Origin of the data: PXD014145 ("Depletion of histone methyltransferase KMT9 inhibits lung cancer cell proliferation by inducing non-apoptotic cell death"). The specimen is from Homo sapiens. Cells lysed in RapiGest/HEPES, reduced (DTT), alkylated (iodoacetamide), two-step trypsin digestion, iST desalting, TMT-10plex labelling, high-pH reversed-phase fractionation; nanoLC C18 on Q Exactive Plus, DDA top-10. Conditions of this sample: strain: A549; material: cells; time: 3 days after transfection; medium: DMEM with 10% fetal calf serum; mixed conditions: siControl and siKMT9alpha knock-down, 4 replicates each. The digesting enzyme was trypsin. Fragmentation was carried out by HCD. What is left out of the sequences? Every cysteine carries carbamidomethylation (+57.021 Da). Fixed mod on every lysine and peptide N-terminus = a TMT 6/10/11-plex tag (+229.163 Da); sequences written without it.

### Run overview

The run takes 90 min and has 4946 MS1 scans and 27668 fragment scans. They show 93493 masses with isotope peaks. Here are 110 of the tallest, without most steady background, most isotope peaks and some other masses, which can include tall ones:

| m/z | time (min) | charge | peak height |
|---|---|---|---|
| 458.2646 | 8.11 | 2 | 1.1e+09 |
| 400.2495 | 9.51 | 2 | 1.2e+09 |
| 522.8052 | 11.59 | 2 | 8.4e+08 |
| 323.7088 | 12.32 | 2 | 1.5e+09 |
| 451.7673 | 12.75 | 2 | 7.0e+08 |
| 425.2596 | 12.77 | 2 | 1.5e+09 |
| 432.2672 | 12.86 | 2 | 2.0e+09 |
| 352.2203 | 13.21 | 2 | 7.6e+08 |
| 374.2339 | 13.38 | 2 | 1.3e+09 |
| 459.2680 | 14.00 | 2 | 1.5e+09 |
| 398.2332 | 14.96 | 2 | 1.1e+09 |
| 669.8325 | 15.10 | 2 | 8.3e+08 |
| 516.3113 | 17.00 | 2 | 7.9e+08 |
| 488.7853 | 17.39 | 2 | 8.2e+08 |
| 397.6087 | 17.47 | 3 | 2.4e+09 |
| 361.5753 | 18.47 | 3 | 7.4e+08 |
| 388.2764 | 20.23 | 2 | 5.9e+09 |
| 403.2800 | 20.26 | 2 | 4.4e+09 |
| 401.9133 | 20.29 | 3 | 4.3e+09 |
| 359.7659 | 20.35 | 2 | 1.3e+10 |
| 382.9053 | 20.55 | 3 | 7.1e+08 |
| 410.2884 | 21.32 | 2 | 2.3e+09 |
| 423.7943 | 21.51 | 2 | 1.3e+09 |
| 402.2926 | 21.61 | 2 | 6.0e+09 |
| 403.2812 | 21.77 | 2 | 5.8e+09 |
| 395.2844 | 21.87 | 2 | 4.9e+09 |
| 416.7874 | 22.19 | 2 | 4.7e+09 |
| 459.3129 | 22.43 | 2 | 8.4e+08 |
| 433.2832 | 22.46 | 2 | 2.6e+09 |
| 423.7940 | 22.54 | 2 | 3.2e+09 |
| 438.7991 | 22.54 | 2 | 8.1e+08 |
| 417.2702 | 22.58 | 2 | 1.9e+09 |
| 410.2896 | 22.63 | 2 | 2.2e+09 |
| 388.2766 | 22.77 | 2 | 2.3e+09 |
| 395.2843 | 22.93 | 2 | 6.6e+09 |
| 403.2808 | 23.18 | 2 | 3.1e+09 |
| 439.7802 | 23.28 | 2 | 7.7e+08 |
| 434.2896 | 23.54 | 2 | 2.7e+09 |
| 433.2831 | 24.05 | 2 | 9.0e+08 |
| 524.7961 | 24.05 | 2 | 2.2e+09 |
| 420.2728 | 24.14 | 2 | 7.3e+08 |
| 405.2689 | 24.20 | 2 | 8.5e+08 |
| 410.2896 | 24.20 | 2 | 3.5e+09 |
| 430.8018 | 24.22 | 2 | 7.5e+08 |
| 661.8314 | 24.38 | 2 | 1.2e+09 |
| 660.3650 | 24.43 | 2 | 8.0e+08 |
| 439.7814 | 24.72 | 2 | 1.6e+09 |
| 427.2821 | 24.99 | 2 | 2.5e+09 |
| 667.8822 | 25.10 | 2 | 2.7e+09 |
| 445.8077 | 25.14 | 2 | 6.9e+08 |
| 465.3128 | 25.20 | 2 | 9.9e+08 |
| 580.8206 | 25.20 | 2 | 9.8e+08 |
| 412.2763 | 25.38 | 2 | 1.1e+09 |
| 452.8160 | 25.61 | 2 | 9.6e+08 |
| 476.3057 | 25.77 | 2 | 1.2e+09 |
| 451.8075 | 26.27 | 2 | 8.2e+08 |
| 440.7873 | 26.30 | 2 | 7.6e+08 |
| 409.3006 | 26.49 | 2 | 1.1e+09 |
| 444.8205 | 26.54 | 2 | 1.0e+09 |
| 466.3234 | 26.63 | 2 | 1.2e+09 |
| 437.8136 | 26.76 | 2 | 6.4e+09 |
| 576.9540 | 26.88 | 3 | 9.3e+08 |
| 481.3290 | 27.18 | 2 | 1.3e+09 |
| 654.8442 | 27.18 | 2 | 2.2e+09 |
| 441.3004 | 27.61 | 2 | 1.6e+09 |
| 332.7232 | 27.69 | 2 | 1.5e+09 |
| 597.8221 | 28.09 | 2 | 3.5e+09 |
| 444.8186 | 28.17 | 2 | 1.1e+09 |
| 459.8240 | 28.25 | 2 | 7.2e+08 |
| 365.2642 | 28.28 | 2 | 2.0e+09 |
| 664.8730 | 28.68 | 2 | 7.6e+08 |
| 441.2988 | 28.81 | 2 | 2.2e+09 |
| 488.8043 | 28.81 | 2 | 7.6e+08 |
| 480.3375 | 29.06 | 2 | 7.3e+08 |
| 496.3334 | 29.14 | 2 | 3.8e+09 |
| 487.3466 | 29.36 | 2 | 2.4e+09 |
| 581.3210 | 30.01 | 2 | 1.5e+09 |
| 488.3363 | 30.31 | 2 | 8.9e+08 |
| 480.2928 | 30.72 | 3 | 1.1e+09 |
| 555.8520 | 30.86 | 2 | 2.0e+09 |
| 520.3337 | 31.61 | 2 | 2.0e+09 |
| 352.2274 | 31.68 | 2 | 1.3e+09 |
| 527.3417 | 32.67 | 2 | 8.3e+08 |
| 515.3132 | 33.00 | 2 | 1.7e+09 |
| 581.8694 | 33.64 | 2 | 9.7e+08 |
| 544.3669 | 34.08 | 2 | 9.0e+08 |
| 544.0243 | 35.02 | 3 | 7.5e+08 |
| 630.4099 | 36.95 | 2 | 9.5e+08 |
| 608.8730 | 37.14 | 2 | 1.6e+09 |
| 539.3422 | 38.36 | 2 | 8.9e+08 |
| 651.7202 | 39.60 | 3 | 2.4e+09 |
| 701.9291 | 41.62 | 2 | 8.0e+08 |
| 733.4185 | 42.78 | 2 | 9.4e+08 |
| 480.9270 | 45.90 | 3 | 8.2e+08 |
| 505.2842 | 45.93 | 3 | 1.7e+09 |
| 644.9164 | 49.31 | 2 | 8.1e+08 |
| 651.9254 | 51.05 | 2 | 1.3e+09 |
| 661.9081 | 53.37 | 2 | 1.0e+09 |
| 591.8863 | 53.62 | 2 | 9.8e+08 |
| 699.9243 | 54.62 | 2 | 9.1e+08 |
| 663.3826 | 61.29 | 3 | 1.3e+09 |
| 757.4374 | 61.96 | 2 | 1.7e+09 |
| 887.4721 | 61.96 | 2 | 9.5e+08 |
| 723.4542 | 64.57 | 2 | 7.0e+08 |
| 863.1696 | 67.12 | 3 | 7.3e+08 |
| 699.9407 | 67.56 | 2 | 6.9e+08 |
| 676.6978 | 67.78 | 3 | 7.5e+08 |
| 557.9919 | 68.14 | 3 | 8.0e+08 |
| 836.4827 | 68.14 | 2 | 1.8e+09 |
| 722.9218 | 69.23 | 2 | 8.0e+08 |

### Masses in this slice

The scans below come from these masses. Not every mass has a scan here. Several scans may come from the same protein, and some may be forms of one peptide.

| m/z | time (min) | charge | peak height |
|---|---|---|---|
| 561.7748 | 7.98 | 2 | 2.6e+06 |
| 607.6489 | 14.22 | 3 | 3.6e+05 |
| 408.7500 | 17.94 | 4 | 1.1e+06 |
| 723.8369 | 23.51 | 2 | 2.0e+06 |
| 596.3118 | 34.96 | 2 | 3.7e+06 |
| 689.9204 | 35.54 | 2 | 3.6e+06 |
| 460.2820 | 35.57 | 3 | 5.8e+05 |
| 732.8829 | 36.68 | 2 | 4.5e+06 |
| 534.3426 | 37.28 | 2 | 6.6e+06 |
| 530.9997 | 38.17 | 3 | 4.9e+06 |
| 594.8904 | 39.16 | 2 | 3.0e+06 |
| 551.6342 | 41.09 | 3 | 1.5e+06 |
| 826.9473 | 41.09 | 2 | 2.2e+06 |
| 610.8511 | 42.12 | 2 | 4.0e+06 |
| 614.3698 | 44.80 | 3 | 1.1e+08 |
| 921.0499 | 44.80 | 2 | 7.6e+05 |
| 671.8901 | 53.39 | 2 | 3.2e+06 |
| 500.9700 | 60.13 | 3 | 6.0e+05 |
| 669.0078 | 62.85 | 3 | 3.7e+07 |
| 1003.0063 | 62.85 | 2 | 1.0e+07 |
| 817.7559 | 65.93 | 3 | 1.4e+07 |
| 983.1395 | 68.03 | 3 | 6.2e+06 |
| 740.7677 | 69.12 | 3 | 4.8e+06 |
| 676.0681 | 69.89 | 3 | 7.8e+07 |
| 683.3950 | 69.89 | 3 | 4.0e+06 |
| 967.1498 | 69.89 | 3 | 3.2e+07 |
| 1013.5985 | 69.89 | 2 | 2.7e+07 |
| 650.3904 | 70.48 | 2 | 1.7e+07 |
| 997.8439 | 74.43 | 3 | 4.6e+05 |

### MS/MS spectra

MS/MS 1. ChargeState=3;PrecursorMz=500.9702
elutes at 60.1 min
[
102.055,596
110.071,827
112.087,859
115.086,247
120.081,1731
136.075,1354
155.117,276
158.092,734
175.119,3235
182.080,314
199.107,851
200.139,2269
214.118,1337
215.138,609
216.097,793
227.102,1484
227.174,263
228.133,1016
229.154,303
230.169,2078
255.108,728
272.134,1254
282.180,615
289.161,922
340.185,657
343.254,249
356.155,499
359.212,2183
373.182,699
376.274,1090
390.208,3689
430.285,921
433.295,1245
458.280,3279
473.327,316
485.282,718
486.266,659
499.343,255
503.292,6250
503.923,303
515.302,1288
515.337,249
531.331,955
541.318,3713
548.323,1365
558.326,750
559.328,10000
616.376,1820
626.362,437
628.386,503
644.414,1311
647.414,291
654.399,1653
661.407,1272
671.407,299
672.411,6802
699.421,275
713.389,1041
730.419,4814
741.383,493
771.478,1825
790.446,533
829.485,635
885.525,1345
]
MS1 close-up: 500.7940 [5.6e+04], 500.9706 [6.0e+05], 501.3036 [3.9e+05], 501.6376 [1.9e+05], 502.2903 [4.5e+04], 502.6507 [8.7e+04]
Interpreted peaks: immonium E 102.055 | immonium R-NH3 112.087 | y1-NH3 158.092 | y1 175.119 | int. NI-CO 200.139 | int. VN 214.118 | int. TI 215.138 | int. TN 216.097 | int. IL 227.174 | int. NI 228.133 | intact tag 230.169 | y2-NH3 272.134 | y2 289.161 | b1 359.212 | y3-NH3 373.182 | y3 390.208 | a2 430.285 | b2 458.280 | y4-H2O 485.282 | y4-NH3 486.266 | y4 503.292 | a3 531.331 | b3-H2O 541.318 | b3 559.328 | y5 616.376 | a4 644.414 | b4-H2O 654.399 | b4 672.411 | y6-NH3 713.389 | y6 730.419 | b5 771.478 | y7 829.485 | b6 885.525
Best match: EVTIVNILTNR
Estimated confidence: 99%
Alternatives: none found
Source protein: Annexin A2 (ANXA2, P07355)

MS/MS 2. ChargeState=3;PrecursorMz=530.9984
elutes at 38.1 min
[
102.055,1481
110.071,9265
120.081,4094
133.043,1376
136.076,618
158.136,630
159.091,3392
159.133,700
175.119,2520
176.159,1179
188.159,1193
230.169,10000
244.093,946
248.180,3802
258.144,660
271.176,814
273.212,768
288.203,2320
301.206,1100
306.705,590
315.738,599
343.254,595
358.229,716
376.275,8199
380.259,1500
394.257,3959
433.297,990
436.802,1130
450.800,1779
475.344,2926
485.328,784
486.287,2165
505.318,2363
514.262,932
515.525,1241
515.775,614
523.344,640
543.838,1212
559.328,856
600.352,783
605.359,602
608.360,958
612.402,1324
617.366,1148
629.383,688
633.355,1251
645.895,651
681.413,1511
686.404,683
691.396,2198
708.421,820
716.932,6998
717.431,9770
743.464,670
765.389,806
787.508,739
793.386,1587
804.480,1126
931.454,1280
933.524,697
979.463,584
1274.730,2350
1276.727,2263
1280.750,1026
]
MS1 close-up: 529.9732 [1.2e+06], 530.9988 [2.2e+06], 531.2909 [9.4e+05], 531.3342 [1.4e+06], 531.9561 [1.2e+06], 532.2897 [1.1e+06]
Interpreted peaks: immonium E 102.055 | immonium W 159.091 | intact tag 230.169 | a1 273.212 | b1 301.206 | y1 376.275 | b3++ 394.257 | b4++ 450.800 | y2 505.318 | b5++ 543.838 | b6++ 608.360 | y6++ 645.895 | y3 691.396 | b3 787.508 | y4 804.480 | y5 933.524
Best match: AKELWEK
Estimated confidence: 99%
Alternatives: none found
Source protein: Peroxiredoxin-like 2A (PRXL2A, Q9BRX8)

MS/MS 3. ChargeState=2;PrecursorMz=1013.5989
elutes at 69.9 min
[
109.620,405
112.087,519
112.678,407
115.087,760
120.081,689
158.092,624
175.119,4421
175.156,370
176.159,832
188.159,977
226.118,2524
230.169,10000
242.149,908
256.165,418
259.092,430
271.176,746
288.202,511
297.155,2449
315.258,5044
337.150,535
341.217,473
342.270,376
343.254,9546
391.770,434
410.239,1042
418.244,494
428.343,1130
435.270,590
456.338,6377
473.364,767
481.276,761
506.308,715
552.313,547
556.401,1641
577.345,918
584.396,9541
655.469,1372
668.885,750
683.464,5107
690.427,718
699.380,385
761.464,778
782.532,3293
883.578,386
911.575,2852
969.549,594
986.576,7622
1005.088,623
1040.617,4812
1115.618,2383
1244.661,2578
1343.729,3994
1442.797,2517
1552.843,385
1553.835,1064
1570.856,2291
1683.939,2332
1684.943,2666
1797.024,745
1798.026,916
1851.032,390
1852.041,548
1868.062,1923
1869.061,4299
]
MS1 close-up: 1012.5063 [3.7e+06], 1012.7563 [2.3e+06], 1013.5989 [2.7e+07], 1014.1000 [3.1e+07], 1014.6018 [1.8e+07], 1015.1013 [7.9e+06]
Interpreted peaks: immonium R-NH3 112.087 | immonium F 120.081 | y1-NH3 158.092 | y1 175.119 | int. PQ 226.118 | intact tag 230.169 | int. LQ 242.149 | int. ALA 256.165 | int. EE 259.092 | y2-NH3 271.176 | y2 288.202 | int. PQA 297.155 | a1 315.258 | int. LQV 341.217 | b1 343.254 | int. PQAL 410.239 | y3-NH3 418.244 | a2 428.343 | y3 435.270 | b2 456.338 | int. PQALA 481.276 | y4 506.308 | int. PQALAA 552.313 | a3 556.401 | y5 577.345 | b3 584.396 | a4 655.469 | b4 683.464 | y6 690.427 | y7 761.464 | b5 782.532 | a6 883.578 | b6 911.575 | y9-NH3 969.549 | y9 986.576 | p-NH3++ 1005.088 | b7 1040.617 | y10 1115.618 | y11 1244.661 | y12 1343.729 | y13 1442.797 | y14-H2O 1552.843 | y14-NH3 1553.835 | y14 1570.856 | y15 1683.939 | y15 13C 1684.943
Best match: LLQVVEEPQALAAFLR
Estimated confidence: 99%
Alternatives: none found
Source protein: Glutamate-rich WD repeat-containing protein 1 (GRWD1, Q9BQ67)

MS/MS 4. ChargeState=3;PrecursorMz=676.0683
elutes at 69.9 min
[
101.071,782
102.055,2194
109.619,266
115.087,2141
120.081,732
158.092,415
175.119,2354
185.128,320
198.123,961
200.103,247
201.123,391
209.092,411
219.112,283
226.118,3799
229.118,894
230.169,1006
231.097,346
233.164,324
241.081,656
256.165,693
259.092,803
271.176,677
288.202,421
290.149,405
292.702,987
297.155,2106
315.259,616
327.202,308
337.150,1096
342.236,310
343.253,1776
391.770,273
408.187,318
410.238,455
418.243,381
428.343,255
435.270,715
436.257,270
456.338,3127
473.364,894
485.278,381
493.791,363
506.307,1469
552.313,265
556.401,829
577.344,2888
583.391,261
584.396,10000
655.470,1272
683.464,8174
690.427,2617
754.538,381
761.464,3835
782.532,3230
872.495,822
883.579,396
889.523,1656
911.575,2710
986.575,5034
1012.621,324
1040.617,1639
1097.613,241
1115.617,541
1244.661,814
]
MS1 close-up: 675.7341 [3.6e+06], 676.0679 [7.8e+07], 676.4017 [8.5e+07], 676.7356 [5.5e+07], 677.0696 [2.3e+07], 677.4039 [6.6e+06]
The same neutral mass as scan 3, at another charge and at about the same time. Shared peaks include scan 3's y3, y4, y5, y6, y7, y9, y10 and y11.
Interpreted peaks: immonium Q 101.071 | immonium E 102.055 | immonium F 120.081 | y1-NH3 158.092 | y1 175.119 | int. AL 185.128 | int. PQ-CO 198.123 | int. QA 200.103 | int. VE-CO 201.123 | int. AF 219.112 | int. PQ 226.118 | int. VE 229.118 | intact tag 230.169 | int. EE-CO 231.097 | int. EE-H2O 241.081 | int. ALA 256.165 | int. EE 259.092 | y2-NH3 271.176 | y2 288.202 | int. AAF 290.149 | int. PQA 297.155 | a1 315.259 | int. QVV 327.202 | b1 343.253 | int. PQAL 410.238 | y3-NH3 418.243 | a2 428.343 | y3 435.270 | b2 456.338 | y9-NH3++ 485.278 | y9++ 493.791 | y4 506.307 | int. PQALAA 552.313 | a3 556.401 | y5 577.344 | b3 584.396 | a4 655.470 | b4 683.464 | y6 690.427 | a5 754.538 | y7 761.464 | b5 782.532 | y8-NH3 872.495 | a6 883.579 | y8 889.523 | b6 911.575 | y9 986.575 | a7 1012.621 | b7 1040.617 | y10-H2O 1097.613 | y10 1115.617 | y11 1244.661
Best match: LLQVVEEPQALAAFLR
Estimated confidence: 99%
Alternatives: none found
Source protein: Glutamate-rich WD repeat-containing protein 1 (GRWD1, Q9BQ67)

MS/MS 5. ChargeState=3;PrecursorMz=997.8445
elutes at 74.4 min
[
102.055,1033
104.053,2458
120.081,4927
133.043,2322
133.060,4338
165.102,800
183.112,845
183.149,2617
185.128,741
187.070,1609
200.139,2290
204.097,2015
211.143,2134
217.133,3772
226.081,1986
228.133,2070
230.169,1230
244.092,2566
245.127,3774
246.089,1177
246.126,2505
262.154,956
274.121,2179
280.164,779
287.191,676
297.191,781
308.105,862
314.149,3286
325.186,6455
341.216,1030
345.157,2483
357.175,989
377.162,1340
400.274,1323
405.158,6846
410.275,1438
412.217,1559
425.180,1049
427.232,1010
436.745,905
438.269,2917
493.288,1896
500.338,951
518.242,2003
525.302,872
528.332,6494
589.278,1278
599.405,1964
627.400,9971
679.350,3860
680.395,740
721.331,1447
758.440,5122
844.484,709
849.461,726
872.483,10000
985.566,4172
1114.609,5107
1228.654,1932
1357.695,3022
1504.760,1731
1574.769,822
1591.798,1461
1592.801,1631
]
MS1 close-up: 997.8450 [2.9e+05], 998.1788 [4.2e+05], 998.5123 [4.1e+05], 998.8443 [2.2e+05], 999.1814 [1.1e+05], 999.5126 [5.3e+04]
Interpreted peaks: immonium E 102.055 | immonium M 104.053 | immonium F 120.081 | immonium C(cam) 133.043 | y1 133.060 | int. PL-CO 183.149 | int. LA 185.128 | y2-NH3 187.070 | int. QV-CO 200.139 | y2 204.097 | int. PL 211.143 | int. PF-CO 217.133 | int. EN-H2O 226.081 | int. QV 228.133 | intact tag 230.169 | int. EN 244.092 | int. PF 245.127 | int. MN 246.089 | int. CL-CO 246.126 | int. CL 274.121 | b1 287.191 | int. FC 308.105 | int. PLN 325.186 | int. LQV 341.216 | int. VMN 345.157 | int. NLE 357.175 | b2 400.274 | int. PFC 405.158 | int. SPLN 412.217 | int. PLNI 438.269 | a3 500.338 | int. PFCL 518.242 | b3 528.332 | int. PFCLA 589.278 | a4 599.405 | b4 627.400 | int. PLNILE 680.395 | y6 721.331 | b5 758.440 | a6 844.484 | b6 872.483 | b7 985.566 | b8 1114.609 | b9 1228.654 | b10 1357.695 | b11 1504.760 | b12-NH3 1574.769 | b12 1591.798 | b12 13C 1592.801
Best match: GLQVMNLENEFSPLNILEPFCLAN
Estimated confidence: 99%
Alternatives: none found
Source protein: Lipid droplet-associated hydrolase (LDAH, Q9H6V9)

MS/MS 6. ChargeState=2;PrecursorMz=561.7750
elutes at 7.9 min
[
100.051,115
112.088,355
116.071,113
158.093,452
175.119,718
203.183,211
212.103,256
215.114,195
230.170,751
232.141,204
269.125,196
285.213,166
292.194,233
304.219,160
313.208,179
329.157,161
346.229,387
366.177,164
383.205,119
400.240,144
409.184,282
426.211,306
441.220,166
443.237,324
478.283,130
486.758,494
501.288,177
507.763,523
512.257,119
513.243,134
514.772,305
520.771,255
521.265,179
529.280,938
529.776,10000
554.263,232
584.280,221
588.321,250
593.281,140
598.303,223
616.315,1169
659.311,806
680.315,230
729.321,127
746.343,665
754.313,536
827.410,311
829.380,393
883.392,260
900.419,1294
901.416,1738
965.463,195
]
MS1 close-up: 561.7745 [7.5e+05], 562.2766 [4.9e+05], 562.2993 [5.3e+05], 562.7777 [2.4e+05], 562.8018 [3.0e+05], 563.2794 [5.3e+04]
Interpreted peaks: immonium R-NH3 112.088 | y1-NH3 158.093 | y1 175.119 | y2-NH3 215.114 | intact tag 230.170 | y2 232.141 | y3-NH3 329.157 | b2-CH4SO 400.240 | y4-NH3 426.211 | y4 443.237 | y5-H2O 512.257 | y5-NH3 513.243 | b3-CH4SO 529.280 | p-CH4SO++ 529.776 | b3 593.281 | b4-CH4SO 616.315 | y6 659.311 | b4 680.315 | y7-NH3 729.321 | y7 746.343 | b6-CH4SO 827.410
Best match: M[Oxidation]SESPNGR
Estimated confidence: 99%
Alternatives: none found
Source protein: Lipid droplet-associated hydrolase (LDAH, Q9H6V9)

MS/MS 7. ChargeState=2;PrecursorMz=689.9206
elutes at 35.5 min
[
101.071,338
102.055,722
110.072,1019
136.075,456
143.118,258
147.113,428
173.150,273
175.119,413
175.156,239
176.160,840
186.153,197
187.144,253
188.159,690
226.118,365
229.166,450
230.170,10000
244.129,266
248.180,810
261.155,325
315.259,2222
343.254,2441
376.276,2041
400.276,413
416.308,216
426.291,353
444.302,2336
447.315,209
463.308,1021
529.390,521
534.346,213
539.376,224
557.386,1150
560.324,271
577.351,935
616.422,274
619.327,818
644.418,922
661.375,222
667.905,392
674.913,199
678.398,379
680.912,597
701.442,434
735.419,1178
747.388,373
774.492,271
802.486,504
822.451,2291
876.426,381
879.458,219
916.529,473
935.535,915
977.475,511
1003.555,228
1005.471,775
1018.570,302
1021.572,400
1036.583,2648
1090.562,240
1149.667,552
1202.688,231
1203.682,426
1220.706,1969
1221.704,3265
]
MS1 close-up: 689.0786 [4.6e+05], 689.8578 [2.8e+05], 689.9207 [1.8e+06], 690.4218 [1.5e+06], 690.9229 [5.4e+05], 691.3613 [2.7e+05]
Interpreted peaks: intact tag 230.170 | a1 315.259 | b1 343.254 | y1 376.276 | a2 416.308 | b2-H2O 426.291 | b2 444.302 | y2 463.308 | a3 529.390 | b3-H2O 539.376 | b3 557.386 | y3-NH3 560.324 | y3 577.351 | a4 616.422 | b4 644.418 | y4-NH3 661.375 | y4 678.398 | p-H2O++ 680.912 | b5 701.442 | y5 735.419 | a6 774.492 | b6 802.486 | y6 822.451 | b7 916.529 | y7 935.535 | b8 1003.555 | y8-H2O 1018.570 | y8 1036.583
Best match: ITLSGTNSK
Estimated confidence: 99%
Alternatives: none found
Source protein: Zinc finger protein 800 (ZNF800, Q2TB10)

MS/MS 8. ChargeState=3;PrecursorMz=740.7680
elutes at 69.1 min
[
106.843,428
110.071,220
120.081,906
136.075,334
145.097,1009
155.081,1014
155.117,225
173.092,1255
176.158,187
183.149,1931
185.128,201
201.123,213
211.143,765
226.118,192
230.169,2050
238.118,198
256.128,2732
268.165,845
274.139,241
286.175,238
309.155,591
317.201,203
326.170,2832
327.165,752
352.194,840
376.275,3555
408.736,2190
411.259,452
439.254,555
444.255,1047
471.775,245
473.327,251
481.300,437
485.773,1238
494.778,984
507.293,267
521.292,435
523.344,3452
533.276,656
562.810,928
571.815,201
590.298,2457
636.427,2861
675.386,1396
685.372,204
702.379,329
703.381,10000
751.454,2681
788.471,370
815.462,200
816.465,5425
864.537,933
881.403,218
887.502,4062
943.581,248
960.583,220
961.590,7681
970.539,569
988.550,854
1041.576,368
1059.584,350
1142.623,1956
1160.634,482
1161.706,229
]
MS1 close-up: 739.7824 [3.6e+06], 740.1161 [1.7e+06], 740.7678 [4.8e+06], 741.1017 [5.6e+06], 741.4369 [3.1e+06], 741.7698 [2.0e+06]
Interpreted peaks: immonium F 120.081 | int. AT-CO 145.097 | int. AT-H2O 155.081 | int. AT 173.092 | int. PL-CO 183.149 | int. LA 185.128 | int. TV 201.123 | int. PL 211.143 | intact tag 230.169 | int. TAT-H2O 256.128 | int. LAT-H2O 268.165 | int. TAT 274.139 | int. LAT 286.175 | b1 317.201 | int. PLD 326.170 | y1 376.275 | int. TVPL 411.259 | int. PLDL 439.254 | y6++ 481.300 | y2 523.344 | b3 533.276 | b4 590.298 | y3 636.427 | a5 675.386 | b5-H2O 685.372 | b5 703.381 | y4 751.454 | a6 788.471 | b6 816.465 | y5 864.537 | b7 887.502 | y6-H2O 943.581 | y6 961.590 | b8-H2O 970.539 | b8 988.550 | b9-H2O 1041.576 | b9 1059.584 | b10-H2O 1142.623 | b10 1160.634 | y8 1161.706
Best match: SSEGLLATATVPLDLFK
Estimated confidence: 99%
Alternatives: none found
Source protein: C2 domain-containing protein 2 (C2CD2, Q9Y426)

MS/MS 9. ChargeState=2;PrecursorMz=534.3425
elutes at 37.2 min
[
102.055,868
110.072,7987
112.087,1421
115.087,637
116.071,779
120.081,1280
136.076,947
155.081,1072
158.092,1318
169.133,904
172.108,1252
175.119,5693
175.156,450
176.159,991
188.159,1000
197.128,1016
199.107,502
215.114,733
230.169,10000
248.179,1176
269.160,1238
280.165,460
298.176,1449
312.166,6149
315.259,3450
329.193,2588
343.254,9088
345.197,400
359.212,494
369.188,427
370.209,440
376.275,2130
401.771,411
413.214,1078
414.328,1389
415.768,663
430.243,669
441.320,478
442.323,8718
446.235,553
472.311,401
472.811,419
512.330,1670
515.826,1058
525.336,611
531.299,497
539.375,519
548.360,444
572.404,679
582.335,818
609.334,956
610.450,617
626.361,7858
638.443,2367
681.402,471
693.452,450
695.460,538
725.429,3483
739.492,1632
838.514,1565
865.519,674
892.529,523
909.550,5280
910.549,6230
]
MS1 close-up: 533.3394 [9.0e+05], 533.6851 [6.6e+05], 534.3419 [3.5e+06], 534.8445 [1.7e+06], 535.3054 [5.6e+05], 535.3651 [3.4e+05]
Interpreted peaks: immonium R-NH3 112.087 | int. PG 155.081 | y1-NH3 158.092 | int. VP-CO 169.133 | y1 175.119 | int. VP 197.128 | int. TP 199.107 | y2-NH3 215.114 | intact tag 230.169 | int. PVT-H2O 280.165 | int. PVT 298.176 | y3-NH3 312.166 | a1 315.259 | y3 329.193 | b1 343.254 | y4-NH3 413.214 | a2 414.328 | y4 430.243 | b2 442.323 | p-H2O++ 525.336 | b3 539.375 | y6-NH3 609.334 | a4 610.450 | y6 626.361 | b4 638.443 | y7 725.429 | b5 739.492
Best match: LVPVTPGR
Estimated confidence: 99%
Alternatives: none found
Source protein: Polyribonucleotide 5'-hydroxyl-kinase Clp1 (CLP1, Q92989)

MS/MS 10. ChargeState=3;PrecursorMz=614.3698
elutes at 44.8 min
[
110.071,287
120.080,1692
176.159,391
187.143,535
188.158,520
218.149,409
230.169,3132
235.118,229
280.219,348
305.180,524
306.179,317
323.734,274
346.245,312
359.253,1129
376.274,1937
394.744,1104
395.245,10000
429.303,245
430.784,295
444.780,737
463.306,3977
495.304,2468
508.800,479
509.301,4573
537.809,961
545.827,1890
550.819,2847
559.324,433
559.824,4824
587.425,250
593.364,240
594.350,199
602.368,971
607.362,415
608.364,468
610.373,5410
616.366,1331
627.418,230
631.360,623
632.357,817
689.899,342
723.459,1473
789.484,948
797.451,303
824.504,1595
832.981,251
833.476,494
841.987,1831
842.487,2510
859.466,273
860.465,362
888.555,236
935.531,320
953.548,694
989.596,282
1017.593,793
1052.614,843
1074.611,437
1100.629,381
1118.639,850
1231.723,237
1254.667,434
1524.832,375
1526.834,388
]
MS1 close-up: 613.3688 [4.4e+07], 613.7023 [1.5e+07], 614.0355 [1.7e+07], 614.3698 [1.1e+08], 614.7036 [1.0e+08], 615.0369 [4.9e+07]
Interpreted peaks: immonium F 120.080 | intact tag 230.169 | y1 376.274 | b3++ 395.245 | b4++ 444.780 | y2 463.306 | b5++ 509.301 | b6-H2O++ 550.819 | b6++ 559.824 | b1 587.425 | b7-H2O++ 607.362 | p-H2O+++ 608.364 | y3 610.373 | b7++ 616.366 | b8++ 689.899 | y4 723.459 | b3 789.484 | y5 824.504 | b4 888.555 | y6-H2O 935.531 | y6 953.548 | a5 989.596 | b5 1017.593 | y7 1052.614 | b6-H2O 1100.629 | b6 1118.639 | b7 1231.723 | y9 1254.667
Best match: KSDVETIFSK
Estimated confidence: 99%
Alternatives: none found
Source protein: RNA-binding protein Raly (RALY, Q9UKM9)

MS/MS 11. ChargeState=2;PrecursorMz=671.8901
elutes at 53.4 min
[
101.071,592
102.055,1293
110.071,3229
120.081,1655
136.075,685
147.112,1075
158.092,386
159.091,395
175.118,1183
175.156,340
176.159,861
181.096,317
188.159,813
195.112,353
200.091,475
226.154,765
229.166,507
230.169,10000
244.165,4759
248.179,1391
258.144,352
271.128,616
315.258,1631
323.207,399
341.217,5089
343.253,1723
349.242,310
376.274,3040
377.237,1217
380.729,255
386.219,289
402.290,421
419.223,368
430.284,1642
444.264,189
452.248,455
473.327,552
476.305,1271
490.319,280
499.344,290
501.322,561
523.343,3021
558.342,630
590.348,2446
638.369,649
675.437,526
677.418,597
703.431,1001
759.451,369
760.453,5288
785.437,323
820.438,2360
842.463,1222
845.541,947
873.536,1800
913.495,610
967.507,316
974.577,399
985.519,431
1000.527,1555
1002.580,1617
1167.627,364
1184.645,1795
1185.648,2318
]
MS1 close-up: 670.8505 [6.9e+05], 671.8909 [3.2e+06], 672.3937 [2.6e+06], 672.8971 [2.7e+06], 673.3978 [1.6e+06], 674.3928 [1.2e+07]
Interpreted peaks: immonium F 120.081 | intact tag 230.169 | a1 315.258 | b1 343.253 | y1 376.274 | a2 402.290 | b2 430.284 | a3 473.327 | b3 501.322 | y2 523.343 | b4 558.342 | y3 638.369 | y4 785.437 | b6 820.438 | y5 842.463 | y6 913.495 | b7 967.507 | y7 1000.527
Best match: LSAGFDFK
Estimated confidence: 99%
Alternatives: none found
Source protein: Zinc finger protein 800 (ZNF800, Q2TB10)

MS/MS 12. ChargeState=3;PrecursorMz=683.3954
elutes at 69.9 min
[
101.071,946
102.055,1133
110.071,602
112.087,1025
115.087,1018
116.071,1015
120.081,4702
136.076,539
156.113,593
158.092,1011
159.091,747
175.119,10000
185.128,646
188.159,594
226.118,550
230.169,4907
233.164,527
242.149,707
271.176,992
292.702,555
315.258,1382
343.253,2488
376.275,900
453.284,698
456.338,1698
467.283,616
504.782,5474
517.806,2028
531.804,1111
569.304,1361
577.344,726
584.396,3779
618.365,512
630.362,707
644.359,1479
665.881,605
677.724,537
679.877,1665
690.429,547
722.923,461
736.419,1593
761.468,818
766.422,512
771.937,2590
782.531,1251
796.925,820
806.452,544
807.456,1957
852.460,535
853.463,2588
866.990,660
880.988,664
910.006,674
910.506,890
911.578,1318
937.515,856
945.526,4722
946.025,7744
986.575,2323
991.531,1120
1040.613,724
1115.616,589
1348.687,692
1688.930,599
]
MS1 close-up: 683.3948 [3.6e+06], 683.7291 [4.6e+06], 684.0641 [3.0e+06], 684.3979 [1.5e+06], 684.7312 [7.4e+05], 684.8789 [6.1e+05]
Compared with scan 3, the neutral mass is about 21.98 Da heavier. Recurring here: that scan's b3, b5, b6, y1, y5, y6, y7 and y9.
Interpreted peaks: immonium Q 101.071 | immonium E 102.055 | immonium R-NH3 112.087 | immonium F 120.081 | y1-NH3 158.092 | y1 175.119 | int. AL 185.128 | int. PQ 226.118 | intact tag 230.169 | int. LQ 242.149 | y2-NH3 271.176 | a1 315.258 | b1 343.253 | b2 456.338 | y10++ 569.304 | y5 577.344 | b3 584.396 | p-NH3+++ 677.724 | y6 690.429 | y7 761.468 | b5 782.531 | y14++ 796.925 | y15++ 853.463 | b6 911.578 | y9 986.575 | y12-NH3 1348.687
Best match: LLQVVEEPQALAAFLR with a sodium ion in place of a proton (+21.982 Da); the site is not settled
Estimated confidence: 90%
Alternatives: none found
Source protein: Glutamate-rich WD repeat-containing protein 1 (GRWD1, Q9BQ67)

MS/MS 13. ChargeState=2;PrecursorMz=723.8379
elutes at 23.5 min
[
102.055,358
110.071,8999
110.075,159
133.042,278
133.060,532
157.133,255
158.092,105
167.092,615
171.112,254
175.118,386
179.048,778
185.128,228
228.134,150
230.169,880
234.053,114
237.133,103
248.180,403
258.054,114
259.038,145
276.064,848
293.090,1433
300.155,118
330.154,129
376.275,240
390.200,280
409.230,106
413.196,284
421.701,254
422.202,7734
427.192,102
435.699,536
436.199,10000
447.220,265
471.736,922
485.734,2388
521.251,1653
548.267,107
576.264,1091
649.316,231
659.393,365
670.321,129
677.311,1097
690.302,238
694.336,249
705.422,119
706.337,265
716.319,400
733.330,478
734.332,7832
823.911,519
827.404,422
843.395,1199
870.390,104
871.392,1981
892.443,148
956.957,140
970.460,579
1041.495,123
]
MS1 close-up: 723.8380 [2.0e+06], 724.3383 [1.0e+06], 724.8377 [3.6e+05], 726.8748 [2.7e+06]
Interpreted peaks: immonium E 102.055 | immonium H 110.071 | immonium C(cam) 133.042 | int. AI-CO 157.133 | int. VA 171.112 | y1 179.048 | int. AI 185.128 | int. IN 228.134 | intact tag 230.169 | int. HV 237.133 | y2-NH3 276.064 | y2 293.090 | b1 390.200 | b6-H2O++ 427.192 | b6++ 436.199 | b2 447.220 | b7++ 485.734 | b8++ 521.251 | a3 548.267 | b3 576.264 | a4 649.316 | b4 677.311 | a5 706.337 | b5-H2O 716.319 | b5 734.332 | a6 843.395 | b6 871.392 | b7 970.460 | b8 1041.495
Best match: CGETGHVAINC
Estimated confidence: 99%
Alternatives: none found
Source protein: CCHC-type zinc finger nucleic acid binding protein (CNBP, P62633)

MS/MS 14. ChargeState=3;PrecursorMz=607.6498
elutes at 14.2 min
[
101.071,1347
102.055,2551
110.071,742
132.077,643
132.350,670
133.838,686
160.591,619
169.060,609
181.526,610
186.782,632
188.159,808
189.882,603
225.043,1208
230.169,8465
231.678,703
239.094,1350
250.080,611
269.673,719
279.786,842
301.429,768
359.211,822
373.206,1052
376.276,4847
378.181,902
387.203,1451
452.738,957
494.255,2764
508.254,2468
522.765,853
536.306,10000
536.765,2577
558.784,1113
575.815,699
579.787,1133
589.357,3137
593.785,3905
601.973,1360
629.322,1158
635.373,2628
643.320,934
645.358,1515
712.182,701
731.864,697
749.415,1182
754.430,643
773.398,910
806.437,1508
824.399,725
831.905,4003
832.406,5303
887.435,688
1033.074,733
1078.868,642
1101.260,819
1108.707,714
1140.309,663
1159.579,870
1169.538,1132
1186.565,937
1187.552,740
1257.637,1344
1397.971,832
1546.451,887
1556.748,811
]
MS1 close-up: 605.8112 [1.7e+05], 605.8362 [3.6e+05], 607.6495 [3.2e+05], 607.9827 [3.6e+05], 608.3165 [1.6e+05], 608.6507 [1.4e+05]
Interpreted peaks: immonium Q 101.071 | immonium E 102.055 | intact tag 230.169 | b1 359.211 | y1 376.276 | b4++ 387.203 | b6++ 508.254 | y2 536.306 | b7++ 536.765 | b8++ 593.785 | p-NH3+++ 601.973 | y3 635.373 | b9++ 643.320 | y10++ 731.864 | y4 749.415 | b4 773.398 | y5 806.437 | b5 887.435 | y8-H2O 1159.579 | b8-NH3 1169.538 | b8 1186.565
Best match: EREENQGNVCK
Estimated confidence: 99%
Alternatives: none found
Source protein: Zinc finger protein 407 (ZNF407, Q9C0G0)

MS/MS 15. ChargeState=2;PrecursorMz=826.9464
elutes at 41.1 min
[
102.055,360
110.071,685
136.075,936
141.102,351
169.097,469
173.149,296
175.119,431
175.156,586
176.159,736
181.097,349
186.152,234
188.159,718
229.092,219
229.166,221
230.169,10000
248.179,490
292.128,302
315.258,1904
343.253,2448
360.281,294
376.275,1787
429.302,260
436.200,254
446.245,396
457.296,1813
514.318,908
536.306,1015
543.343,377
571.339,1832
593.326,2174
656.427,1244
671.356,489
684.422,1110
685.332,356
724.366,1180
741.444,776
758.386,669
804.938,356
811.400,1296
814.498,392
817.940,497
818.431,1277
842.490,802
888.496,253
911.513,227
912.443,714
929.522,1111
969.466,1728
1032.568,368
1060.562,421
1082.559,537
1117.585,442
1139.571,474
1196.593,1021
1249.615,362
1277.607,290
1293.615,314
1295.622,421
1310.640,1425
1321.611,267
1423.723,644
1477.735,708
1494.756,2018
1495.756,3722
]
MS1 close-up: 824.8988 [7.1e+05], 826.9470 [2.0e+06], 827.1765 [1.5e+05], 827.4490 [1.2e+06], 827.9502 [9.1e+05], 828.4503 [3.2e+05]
Interpreted peaks: int. NGG 229.092 | intact tag 230.169 | a1 315.258 | b1 343.253 | y1 376.275 | a2 429.302 | b2 457.296 | b3 514.318 | y2 536.306 | a4 543.343 | b4 571.339 | y3 593.326 | a5 656.427 | b5 684.422 | y4 724.366 | b6 741.444 | y5 811.400 | a7 814.498 | p-H2O++ 817.940 | p-NH3++ 818.431 | b7 842.490 | b8-H2O 911.513 | y6 912.443 | b8 929.522 | y7 969.466 | a9 1032.568 | b9 1060.562 | y8 1082.559 | b10 1117.585 | y9 1139.571 | y10 1196.593 | a11 1249.615 | b11 1277.607 | y11-NH3 1293.615 | y11 1310.640
Best match: LNGGLGTSMGCK
Estimated confidence: 99%
Alternatives: none found
Source protein: UTP--glucose-1-phosphate uridylyltransferase (UGP2, Q16851)

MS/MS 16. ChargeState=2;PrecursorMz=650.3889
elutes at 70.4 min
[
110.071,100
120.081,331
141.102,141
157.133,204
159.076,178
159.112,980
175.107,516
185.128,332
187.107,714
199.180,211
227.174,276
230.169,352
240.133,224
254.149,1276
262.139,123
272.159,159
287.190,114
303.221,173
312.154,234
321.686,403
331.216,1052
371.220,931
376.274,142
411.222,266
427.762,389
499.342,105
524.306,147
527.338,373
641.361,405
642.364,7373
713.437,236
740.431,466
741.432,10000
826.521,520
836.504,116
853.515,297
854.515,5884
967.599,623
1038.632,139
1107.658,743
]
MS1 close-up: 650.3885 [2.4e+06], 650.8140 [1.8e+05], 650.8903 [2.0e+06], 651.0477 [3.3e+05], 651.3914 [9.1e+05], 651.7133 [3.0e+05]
Interpreted peaks: int. LA-CO 157.133 | int. AS 159.076 | int. SV-CO 159.112 | y2 175.107 | int. LA 185.128 | int. SV 187.107 | int. IL-CO 199.180 | int. IL 227.174 | intact tag 230.169 | int. LAS-H2O 254.149 | y3 262.139 | int. LAS 272.159 | a1 303.221 | int. PVD 312.154 | b1 331.216 | int. PVDV 411.222 | a3 499.342 | int. PVDVI 524.306 | b3 527.338 | b4 642.364 | a5 713.437 | b5 741.432 | a6 826.521 | b6-H2O 836.504 | b6 854.515 | b7 967.599 | b8 1038.632 | b9-H2O 1107.658
Best match: TPVDVILASVG
Estimated confidence: 99%
Alternatives: none found
Source protein: Coatomer subunit gamma-2 (COPG2, Q9UBF2)

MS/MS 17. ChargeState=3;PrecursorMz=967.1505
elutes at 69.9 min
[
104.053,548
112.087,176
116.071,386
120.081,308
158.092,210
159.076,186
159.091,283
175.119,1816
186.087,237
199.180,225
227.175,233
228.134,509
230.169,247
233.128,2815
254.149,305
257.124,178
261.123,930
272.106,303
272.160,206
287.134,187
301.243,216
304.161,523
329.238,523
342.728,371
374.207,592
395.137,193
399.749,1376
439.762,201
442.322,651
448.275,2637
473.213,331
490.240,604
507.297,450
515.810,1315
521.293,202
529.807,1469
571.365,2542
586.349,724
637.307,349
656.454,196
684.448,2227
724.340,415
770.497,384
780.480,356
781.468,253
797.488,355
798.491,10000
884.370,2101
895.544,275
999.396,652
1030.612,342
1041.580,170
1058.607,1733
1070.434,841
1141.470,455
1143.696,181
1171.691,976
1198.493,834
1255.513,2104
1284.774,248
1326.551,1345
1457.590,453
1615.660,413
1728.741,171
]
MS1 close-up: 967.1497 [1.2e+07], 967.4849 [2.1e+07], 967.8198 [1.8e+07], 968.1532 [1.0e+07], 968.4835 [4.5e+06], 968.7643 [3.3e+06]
Interpreted peaks: immonium M 104.053 | immonium R-NH3 112.087 | immonium F 120.081 | y1-NH3 158.092 | int. GT 159.076 | immonium W 159.091 | y1 175.119 | int. AGG 186.087 | int. LL-CO 199.180 | int. LL 227.175 | int. IN 228.134 | intact tag 230.169 | int. PY-CO 233.128 | int. LGT-H2O 254.149 | int. AGGA 257.124 | int. PY 261.123 | int. LGT 272.160 | y2-NH3 287.134 | a1 301.243 | y2 304.161 | b1 329.238 | int. PYL 374.207 | int. CSF 395.137 | b2 442.322 | y3-NH3 473.213 | y3 490.240 | b3 571.365 | y4 637.307 | a4 656.454 | b4 684.448 | y5 724.340 | a5 770.497 | b5-H2O 780.480 | b5-NH3 781.468 | b5 798.491 | y6 884.370 | b6 895.544 | y7 999.396 | a7 1030.612 | b7-NH3 1041.580 | b7 1058.607 | y8 1070.434 | y9 1141.470 | a8 1143.696 | b8 1171.691 | y10 1198.493 | y11 1255.513 | b9 1284.774 | y12 1326.551 | y13 1457.590 | y15 1615.660 | y16 1728.741
Best match: VIEINPYLLGTMAGGAADCSFWER
Estimated confidence: 99%
Alternatives: none found
Source protein: Proteasome subunit beta type-5 (PSMB5, P28074)

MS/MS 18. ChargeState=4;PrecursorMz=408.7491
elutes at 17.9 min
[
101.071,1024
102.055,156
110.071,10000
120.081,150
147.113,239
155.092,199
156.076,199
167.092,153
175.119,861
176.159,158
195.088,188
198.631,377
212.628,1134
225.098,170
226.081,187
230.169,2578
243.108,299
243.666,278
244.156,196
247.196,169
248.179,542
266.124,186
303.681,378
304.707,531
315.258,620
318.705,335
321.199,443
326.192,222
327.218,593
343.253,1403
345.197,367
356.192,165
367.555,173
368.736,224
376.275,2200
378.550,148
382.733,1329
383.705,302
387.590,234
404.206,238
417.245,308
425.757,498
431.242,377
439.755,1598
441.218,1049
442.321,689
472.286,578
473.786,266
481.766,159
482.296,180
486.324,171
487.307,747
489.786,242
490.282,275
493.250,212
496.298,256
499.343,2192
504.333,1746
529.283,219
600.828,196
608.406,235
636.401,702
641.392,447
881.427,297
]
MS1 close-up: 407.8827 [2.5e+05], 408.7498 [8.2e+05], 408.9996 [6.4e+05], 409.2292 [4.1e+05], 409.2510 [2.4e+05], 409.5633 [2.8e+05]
Interpreted peaks: immonium Q 101.071 | immonium H 110.071 | int. GH-CO 167.092 | int. GH 195.088 | intact tag 230.169 | int. QN 243.108 | y2-NH3++ 244.156 | int. HQ 266.124 | a1 315.258 | b4++ 318.705 | y3++ 321.199 | b1 343.253 | int. QNL 356.192 | y1 376.275 | y7+++ 378.550 | b5++ 382.733 | b6-NH3++ 431.242 | b6++ 439.755 | b2 442.321 | y2-H2O 486.324 | y2-NH3 487.307 | y6-NH3++ 490.282 | int. HQNL 493.250 | b7++ 496.298 | b3 499.343 | y2 504.333 | a4 608.406 | b4 636.401 | y3 641.392
Best match: LVGHQNLHQK
Estimated confidence: 99%
Alternatives: none found
Source protein: Kinesin-like protein KIF15 (KIF15, Q9NS87)

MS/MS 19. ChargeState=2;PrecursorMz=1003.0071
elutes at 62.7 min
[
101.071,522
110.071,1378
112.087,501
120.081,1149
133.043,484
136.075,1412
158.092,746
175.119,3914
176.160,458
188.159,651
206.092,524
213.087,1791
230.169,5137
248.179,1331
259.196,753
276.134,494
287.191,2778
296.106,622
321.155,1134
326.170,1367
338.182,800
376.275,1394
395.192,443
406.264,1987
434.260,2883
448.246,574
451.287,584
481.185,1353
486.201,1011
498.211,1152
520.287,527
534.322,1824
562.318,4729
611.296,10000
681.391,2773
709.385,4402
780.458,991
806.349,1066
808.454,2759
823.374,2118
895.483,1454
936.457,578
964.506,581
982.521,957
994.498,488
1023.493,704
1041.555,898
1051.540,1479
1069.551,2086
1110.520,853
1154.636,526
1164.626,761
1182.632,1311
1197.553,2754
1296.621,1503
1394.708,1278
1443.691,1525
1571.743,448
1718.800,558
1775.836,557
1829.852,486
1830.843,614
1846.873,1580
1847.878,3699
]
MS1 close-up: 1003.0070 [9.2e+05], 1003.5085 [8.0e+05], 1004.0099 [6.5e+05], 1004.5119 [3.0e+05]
Interpreted peaks: immonium Q 101.071 | immonium R-NH3 112.087 | immonium F 120.081 | immonium C(cam) 133.043 | immonium Y 136.075 | y1-NH3 158.092 | y1 175.119 | int. PD 213.087 | intact tag 230.169 | a1 259.196 | int. FQ 276.134 | b1 287.191 | y2-NH3 321.155 | int. LPD 326.170 | y2 338.182 | a2 406.264 | b2 434.260 | y3-NH3 481.185 | int. PDIC 486.201 | y3 498.211 | a3 534.322 | b3 562.318 | y4 611.296 | a4 681.391 | b4 709.385 | a5 780.458 | y6-NH3 806.349 | b5 808.454 | y6 823.374 | b6 895.483 | y7 936.457 | b7-H2O 964.506 | b7 982.521 | p-NH3++ 994.498 | y8 1023.493 | a8 1041.555 | b8-H2O 1051.540 | b8 1069.551 | y9 1110.520 | a9 1154.636 | b9-H2O 1164.626 | b9 1182.632 | y10 1197.553 | y11 1296.621 | b11 1394.708 | y12 1443.691 | y13 1571.743
Best match: GFQFVSSSLPDICYR
Estimated confidence: 99%
Alternatives: none found
Source protein: CCHC-type zinc finger nucleic acid binding protein (CNBP, P62633)

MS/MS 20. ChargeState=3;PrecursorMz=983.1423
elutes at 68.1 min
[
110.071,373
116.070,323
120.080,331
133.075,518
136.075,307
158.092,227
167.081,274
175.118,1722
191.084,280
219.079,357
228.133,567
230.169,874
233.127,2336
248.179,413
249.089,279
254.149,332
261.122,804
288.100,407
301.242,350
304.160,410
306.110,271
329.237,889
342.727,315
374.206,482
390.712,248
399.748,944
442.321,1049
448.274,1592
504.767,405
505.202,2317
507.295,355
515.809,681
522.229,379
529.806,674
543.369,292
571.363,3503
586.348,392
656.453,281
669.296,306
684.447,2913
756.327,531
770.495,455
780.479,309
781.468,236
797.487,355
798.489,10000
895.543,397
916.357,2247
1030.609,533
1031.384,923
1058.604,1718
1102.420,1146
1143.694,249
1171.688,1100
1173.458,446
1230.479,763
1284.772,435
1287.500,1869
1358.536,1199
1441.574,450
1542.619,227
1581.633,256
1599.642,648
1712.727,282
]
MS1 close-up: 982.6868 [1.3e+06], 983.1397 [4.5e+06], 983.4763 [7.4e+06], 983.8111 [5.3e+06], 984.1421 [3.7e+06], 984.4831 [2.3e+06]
Compared with scan 17, this peptide measures about 47.98 Da heavier. Shared peaks include that scan's b4, b5, b6, b7, b8, b9, y1 and y2.
Interpreted peaks: immonium F 120.080 | immonium Y 136.075 | y1-NH3 158.092 | y1 175.118 | int. M[Oxidation]A-CO 191.084 | int. M[Oxidation]A 219.079 | int. IN 228.133 | intact tag 230.169 | int. PY-CO 233.127 | int. TM[Oxidation] 249.089 | int. PY 261.122 | int. GTM[Oxidation]-H2O 288.100 | a1 301.242 | y2 304.160 | int. GTM[Oxidation] 306.110 | b1 329.237 | int. PYL 374.206 | b2 442.321 | y3-NH3 505.202 | y3 522.229 | a3 543.369 | b3 571.363 | a4 656.453 | y4 669.296 | b4 684.447 | y5 756.327 | a5 770.495 | b5-H2O 780.479 | b5-NH3 781.468 | b5 798.489 | b6 895.543 | y6 916.357 | a7 1030.609 | y7 1031.384 | b7 1058.604 | y8 1102.420 | a8 1143.694 | b8 1171.688 | y9 1173.458 | y10 1230.479 | b9 1284.772 | y11 1287.500 | y12 1358.536 | y13-CH4SO 1441.574 | y14-CH4SO 1542.619 | y15-CH4SO 1599.642 | y16-CH4SO 1712.727
Best match: VIEINPYLLGTM[Oxidation]AGGAADCSFW[Dioxidation]ER
Estimated confidence: 90%
Alternatives: none found
Source protein: Proteasome subunit beta type-5 (PSMB5, P28074)

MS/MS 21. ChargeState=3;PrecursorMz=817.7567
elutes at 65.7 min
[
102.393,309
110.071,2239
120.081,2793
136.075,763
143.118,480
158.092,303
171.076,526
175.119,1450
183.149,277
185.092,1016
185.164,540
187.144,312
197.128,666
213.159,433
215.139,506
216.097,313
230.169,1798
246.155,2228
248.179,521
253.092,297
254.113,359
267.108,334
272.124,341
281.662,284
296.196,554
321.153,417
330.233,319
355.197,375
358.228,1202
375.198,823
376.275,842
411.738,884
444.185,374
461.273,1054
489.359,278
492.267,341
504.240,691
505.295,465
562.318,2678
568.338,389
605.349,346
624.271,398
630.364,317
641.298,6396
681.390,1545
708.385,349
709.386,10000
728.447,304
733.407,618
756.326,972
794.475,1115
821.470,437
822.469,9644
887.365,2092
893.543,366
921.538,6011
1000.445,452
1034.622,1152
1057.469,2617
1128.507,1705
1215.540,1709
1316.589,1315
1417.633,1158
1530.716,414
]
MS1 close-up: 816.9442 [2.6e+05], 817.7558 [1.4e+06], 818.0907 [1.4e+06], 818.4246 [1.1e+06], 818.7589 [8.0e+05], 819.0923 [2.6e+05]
Interpreted peaks: immonium H 110.071 | immonium F 120.081 | y1-NH3 158.092 | y1 175.119 | int. IV-CO 185.164 | int. LT-CO 187.144 | int. LT-H2O 197.128 | int. IV 213.159 | int. LT 215.139 | int. SAG 216.097 | intact tag 230.169 | y2 246.155 | int. DH 253.092 | int. HE 267.108 | y5++ 321.153 | a1 330.233 | b1 358.228 | y3 375.198 | y7++ 444.185 | y4 504.240 | b2 505.295 | b3 562.318 | y5-NH3 624.271 | y5 641.298 | a4 681.390 | b4 709.386 | y6 756.326 | a5 794.475 | b5 822.469 | y7 887.365 | a6 893.543 | b6 921.538 | y8 1000.445 | b7 1034.622 | y9 1057.469 | y10 1128.507 | y11 1215.540 | y12 1316.589 | y13 1417.633 | y14 1530.716
Best match: QFGFIVLTTSAGIMDHEEAR
Estimated confidence: 99%
Alternatives: none found
Source protein: Small ribosomal subunit protein uS8 (RPS15A, P62244)

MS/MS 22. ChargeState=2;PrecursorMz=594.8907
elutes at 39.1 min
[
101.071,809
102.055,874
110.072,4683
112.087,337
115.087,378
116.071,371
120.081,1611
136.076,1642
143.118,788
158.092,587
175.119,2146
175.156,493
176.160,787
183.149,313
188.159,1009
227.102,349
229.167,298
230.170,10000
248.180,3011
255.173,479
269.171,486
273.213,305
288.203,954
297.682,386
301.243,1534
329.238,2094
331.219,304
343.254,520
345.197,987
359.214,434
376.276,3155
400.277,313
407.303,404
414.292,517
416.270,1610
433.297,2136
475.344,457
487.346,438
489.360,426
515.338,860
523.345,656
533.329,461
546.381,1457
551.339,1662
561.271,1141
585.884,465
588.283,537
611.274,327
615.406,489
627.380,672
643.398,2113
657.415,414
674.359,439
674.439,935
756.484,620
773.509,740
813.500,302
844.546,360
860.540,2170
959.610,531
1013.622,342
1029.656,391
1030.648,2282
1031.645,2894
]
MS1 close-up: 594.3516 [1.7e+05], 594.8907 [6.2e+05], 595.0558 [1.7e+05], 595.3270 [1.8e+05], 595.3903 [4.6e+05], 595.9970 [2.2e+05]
Interpreted peaks: immonium Q 101.071 | intact tag 230.170 | a1 301.243 | b1 329.238 | y1 376.276 | b2 416.270 | y2 433.297 | a3 487.346 | b3 515.338 | y3 546.381 | p-H2O++ 585.884 | a4 615.406 | b4 643.398 | y4-NH3 657.415 | y4 674.439 | b5 756.484 | y5 773.509 | b6 813.500 | y6 860.540
Best match: VSVQLGK
Estimated confidence: 99%
Alternatives: none found
Source protein: Kinetochore-associated protein DSN1 homolog (DSN1, Q9H410)

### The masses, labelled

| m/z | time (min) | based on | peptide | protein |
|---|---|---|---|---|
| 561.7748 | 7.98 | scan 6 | M[Oxidation]SESPNGR | LDAH |
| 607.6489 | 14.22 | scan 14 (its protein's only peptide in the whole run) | EREENQGNVCK | ZNF407 (rests on one peptide) |
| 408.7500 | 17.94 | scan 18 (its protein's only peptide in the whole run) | LVGHQNLHQK | KIF15 (rests on one peptide) |
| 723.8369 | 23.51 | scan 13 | CGETGHVAINC | CNBP |
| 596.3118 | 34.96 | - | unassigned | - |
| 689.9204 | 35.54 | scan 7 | ITLSGTNSK | ZNF800 |
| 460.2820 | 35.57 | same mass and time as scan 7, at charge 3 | ITLSGTNSK | ZNF800 |
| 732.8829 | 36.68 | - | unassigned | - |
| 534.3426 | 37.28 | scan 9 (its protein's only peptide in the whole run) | LVPVTPGR | CLP1 (rests on one peptide) |
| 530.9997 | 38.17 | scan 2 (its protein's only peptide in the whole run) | AKELWEK | PRXL2A (rests on one peptide) |
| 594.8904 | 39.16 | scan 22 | VSVQLGK | DSN1 |
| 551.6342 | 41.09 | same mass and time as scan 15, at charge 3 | LNGGLGTSMGCK | UGP2 |
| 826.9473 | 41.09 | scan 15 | LNGGLGTSMGCK | UGP2 |
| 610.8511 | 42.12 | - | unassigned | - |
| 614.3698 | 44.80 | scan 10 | KSDVETIFSK | RALY |
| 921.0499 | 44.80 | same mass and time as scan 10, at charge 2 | KSDVETIFSK | RALY |
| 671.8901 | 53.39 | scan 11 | LSAGFDFK | ZNF800 |
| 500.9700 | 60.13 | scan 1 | EVTIVNILTNR | ANXA2 |
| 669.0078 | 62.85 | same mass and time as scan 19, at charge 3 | GFQFVSSSLPDICYR | CNBP |
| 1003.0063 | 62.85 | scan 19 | GFQFVSSSLPDICYR | CNBP |
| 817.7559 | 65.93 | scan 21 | QFGFIVLTTSAGIMDHEEAR | RPS15A |
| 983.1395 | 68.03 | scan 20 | VIEINPYLLGTM[Oxidation]AGGAADCSFW[Dioxidation]ER | PSMB5 |
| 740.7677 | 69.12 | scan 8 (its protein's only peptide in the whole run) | SSEGLLATATVPLDLFK | C2CD2 (rests on one peptide) |
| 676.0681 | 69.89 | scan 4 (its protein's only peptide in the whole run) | LLQVVEEPQALAAFLR | GRWD1 (rests on one peptide) |
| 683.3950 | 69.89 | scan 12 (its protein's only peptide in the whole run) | LLQVVEEPQALAAFLR plus a sodium ion in place of a proton (+21.982 Da), site not determined | GRWD1 (rests on one peptide) |
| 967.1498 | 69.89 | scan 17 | VIEINPYLLGTMAGGAADCSFWER | PSMB5 |
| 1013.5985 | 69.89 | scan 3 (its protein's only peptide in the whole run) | LLQVVEEPQALAAFLR | GRWD1 (rests on one peptide) |
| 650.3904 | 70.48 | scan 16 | TPVDVILASVG | COPG2 |
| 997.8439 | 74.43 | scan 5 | GLQVMNLENEFSPLNILEPFCLAN | LDAH |

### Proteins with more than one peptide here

- Scans 5 and 6: 2 peptides of Lipid droplet-associated hydrolase (LDAH, Q9H6V9). These scans cover residues 170-177 and 213-236 of its 325 residues.
- Scans 7 and 11: 2 peptides of Zinc finger protein 800 (ZNF800, Q2TB10). These scans cover residues 384-392 and 477-484 of its 664 residues.
- Scans 13 and 19: 2 peptides of CCHC-type zinc finger nucleic acid binding protein (CNBP, P62633). These scans cover residues 42-56 and 140-150 of its 177 residues.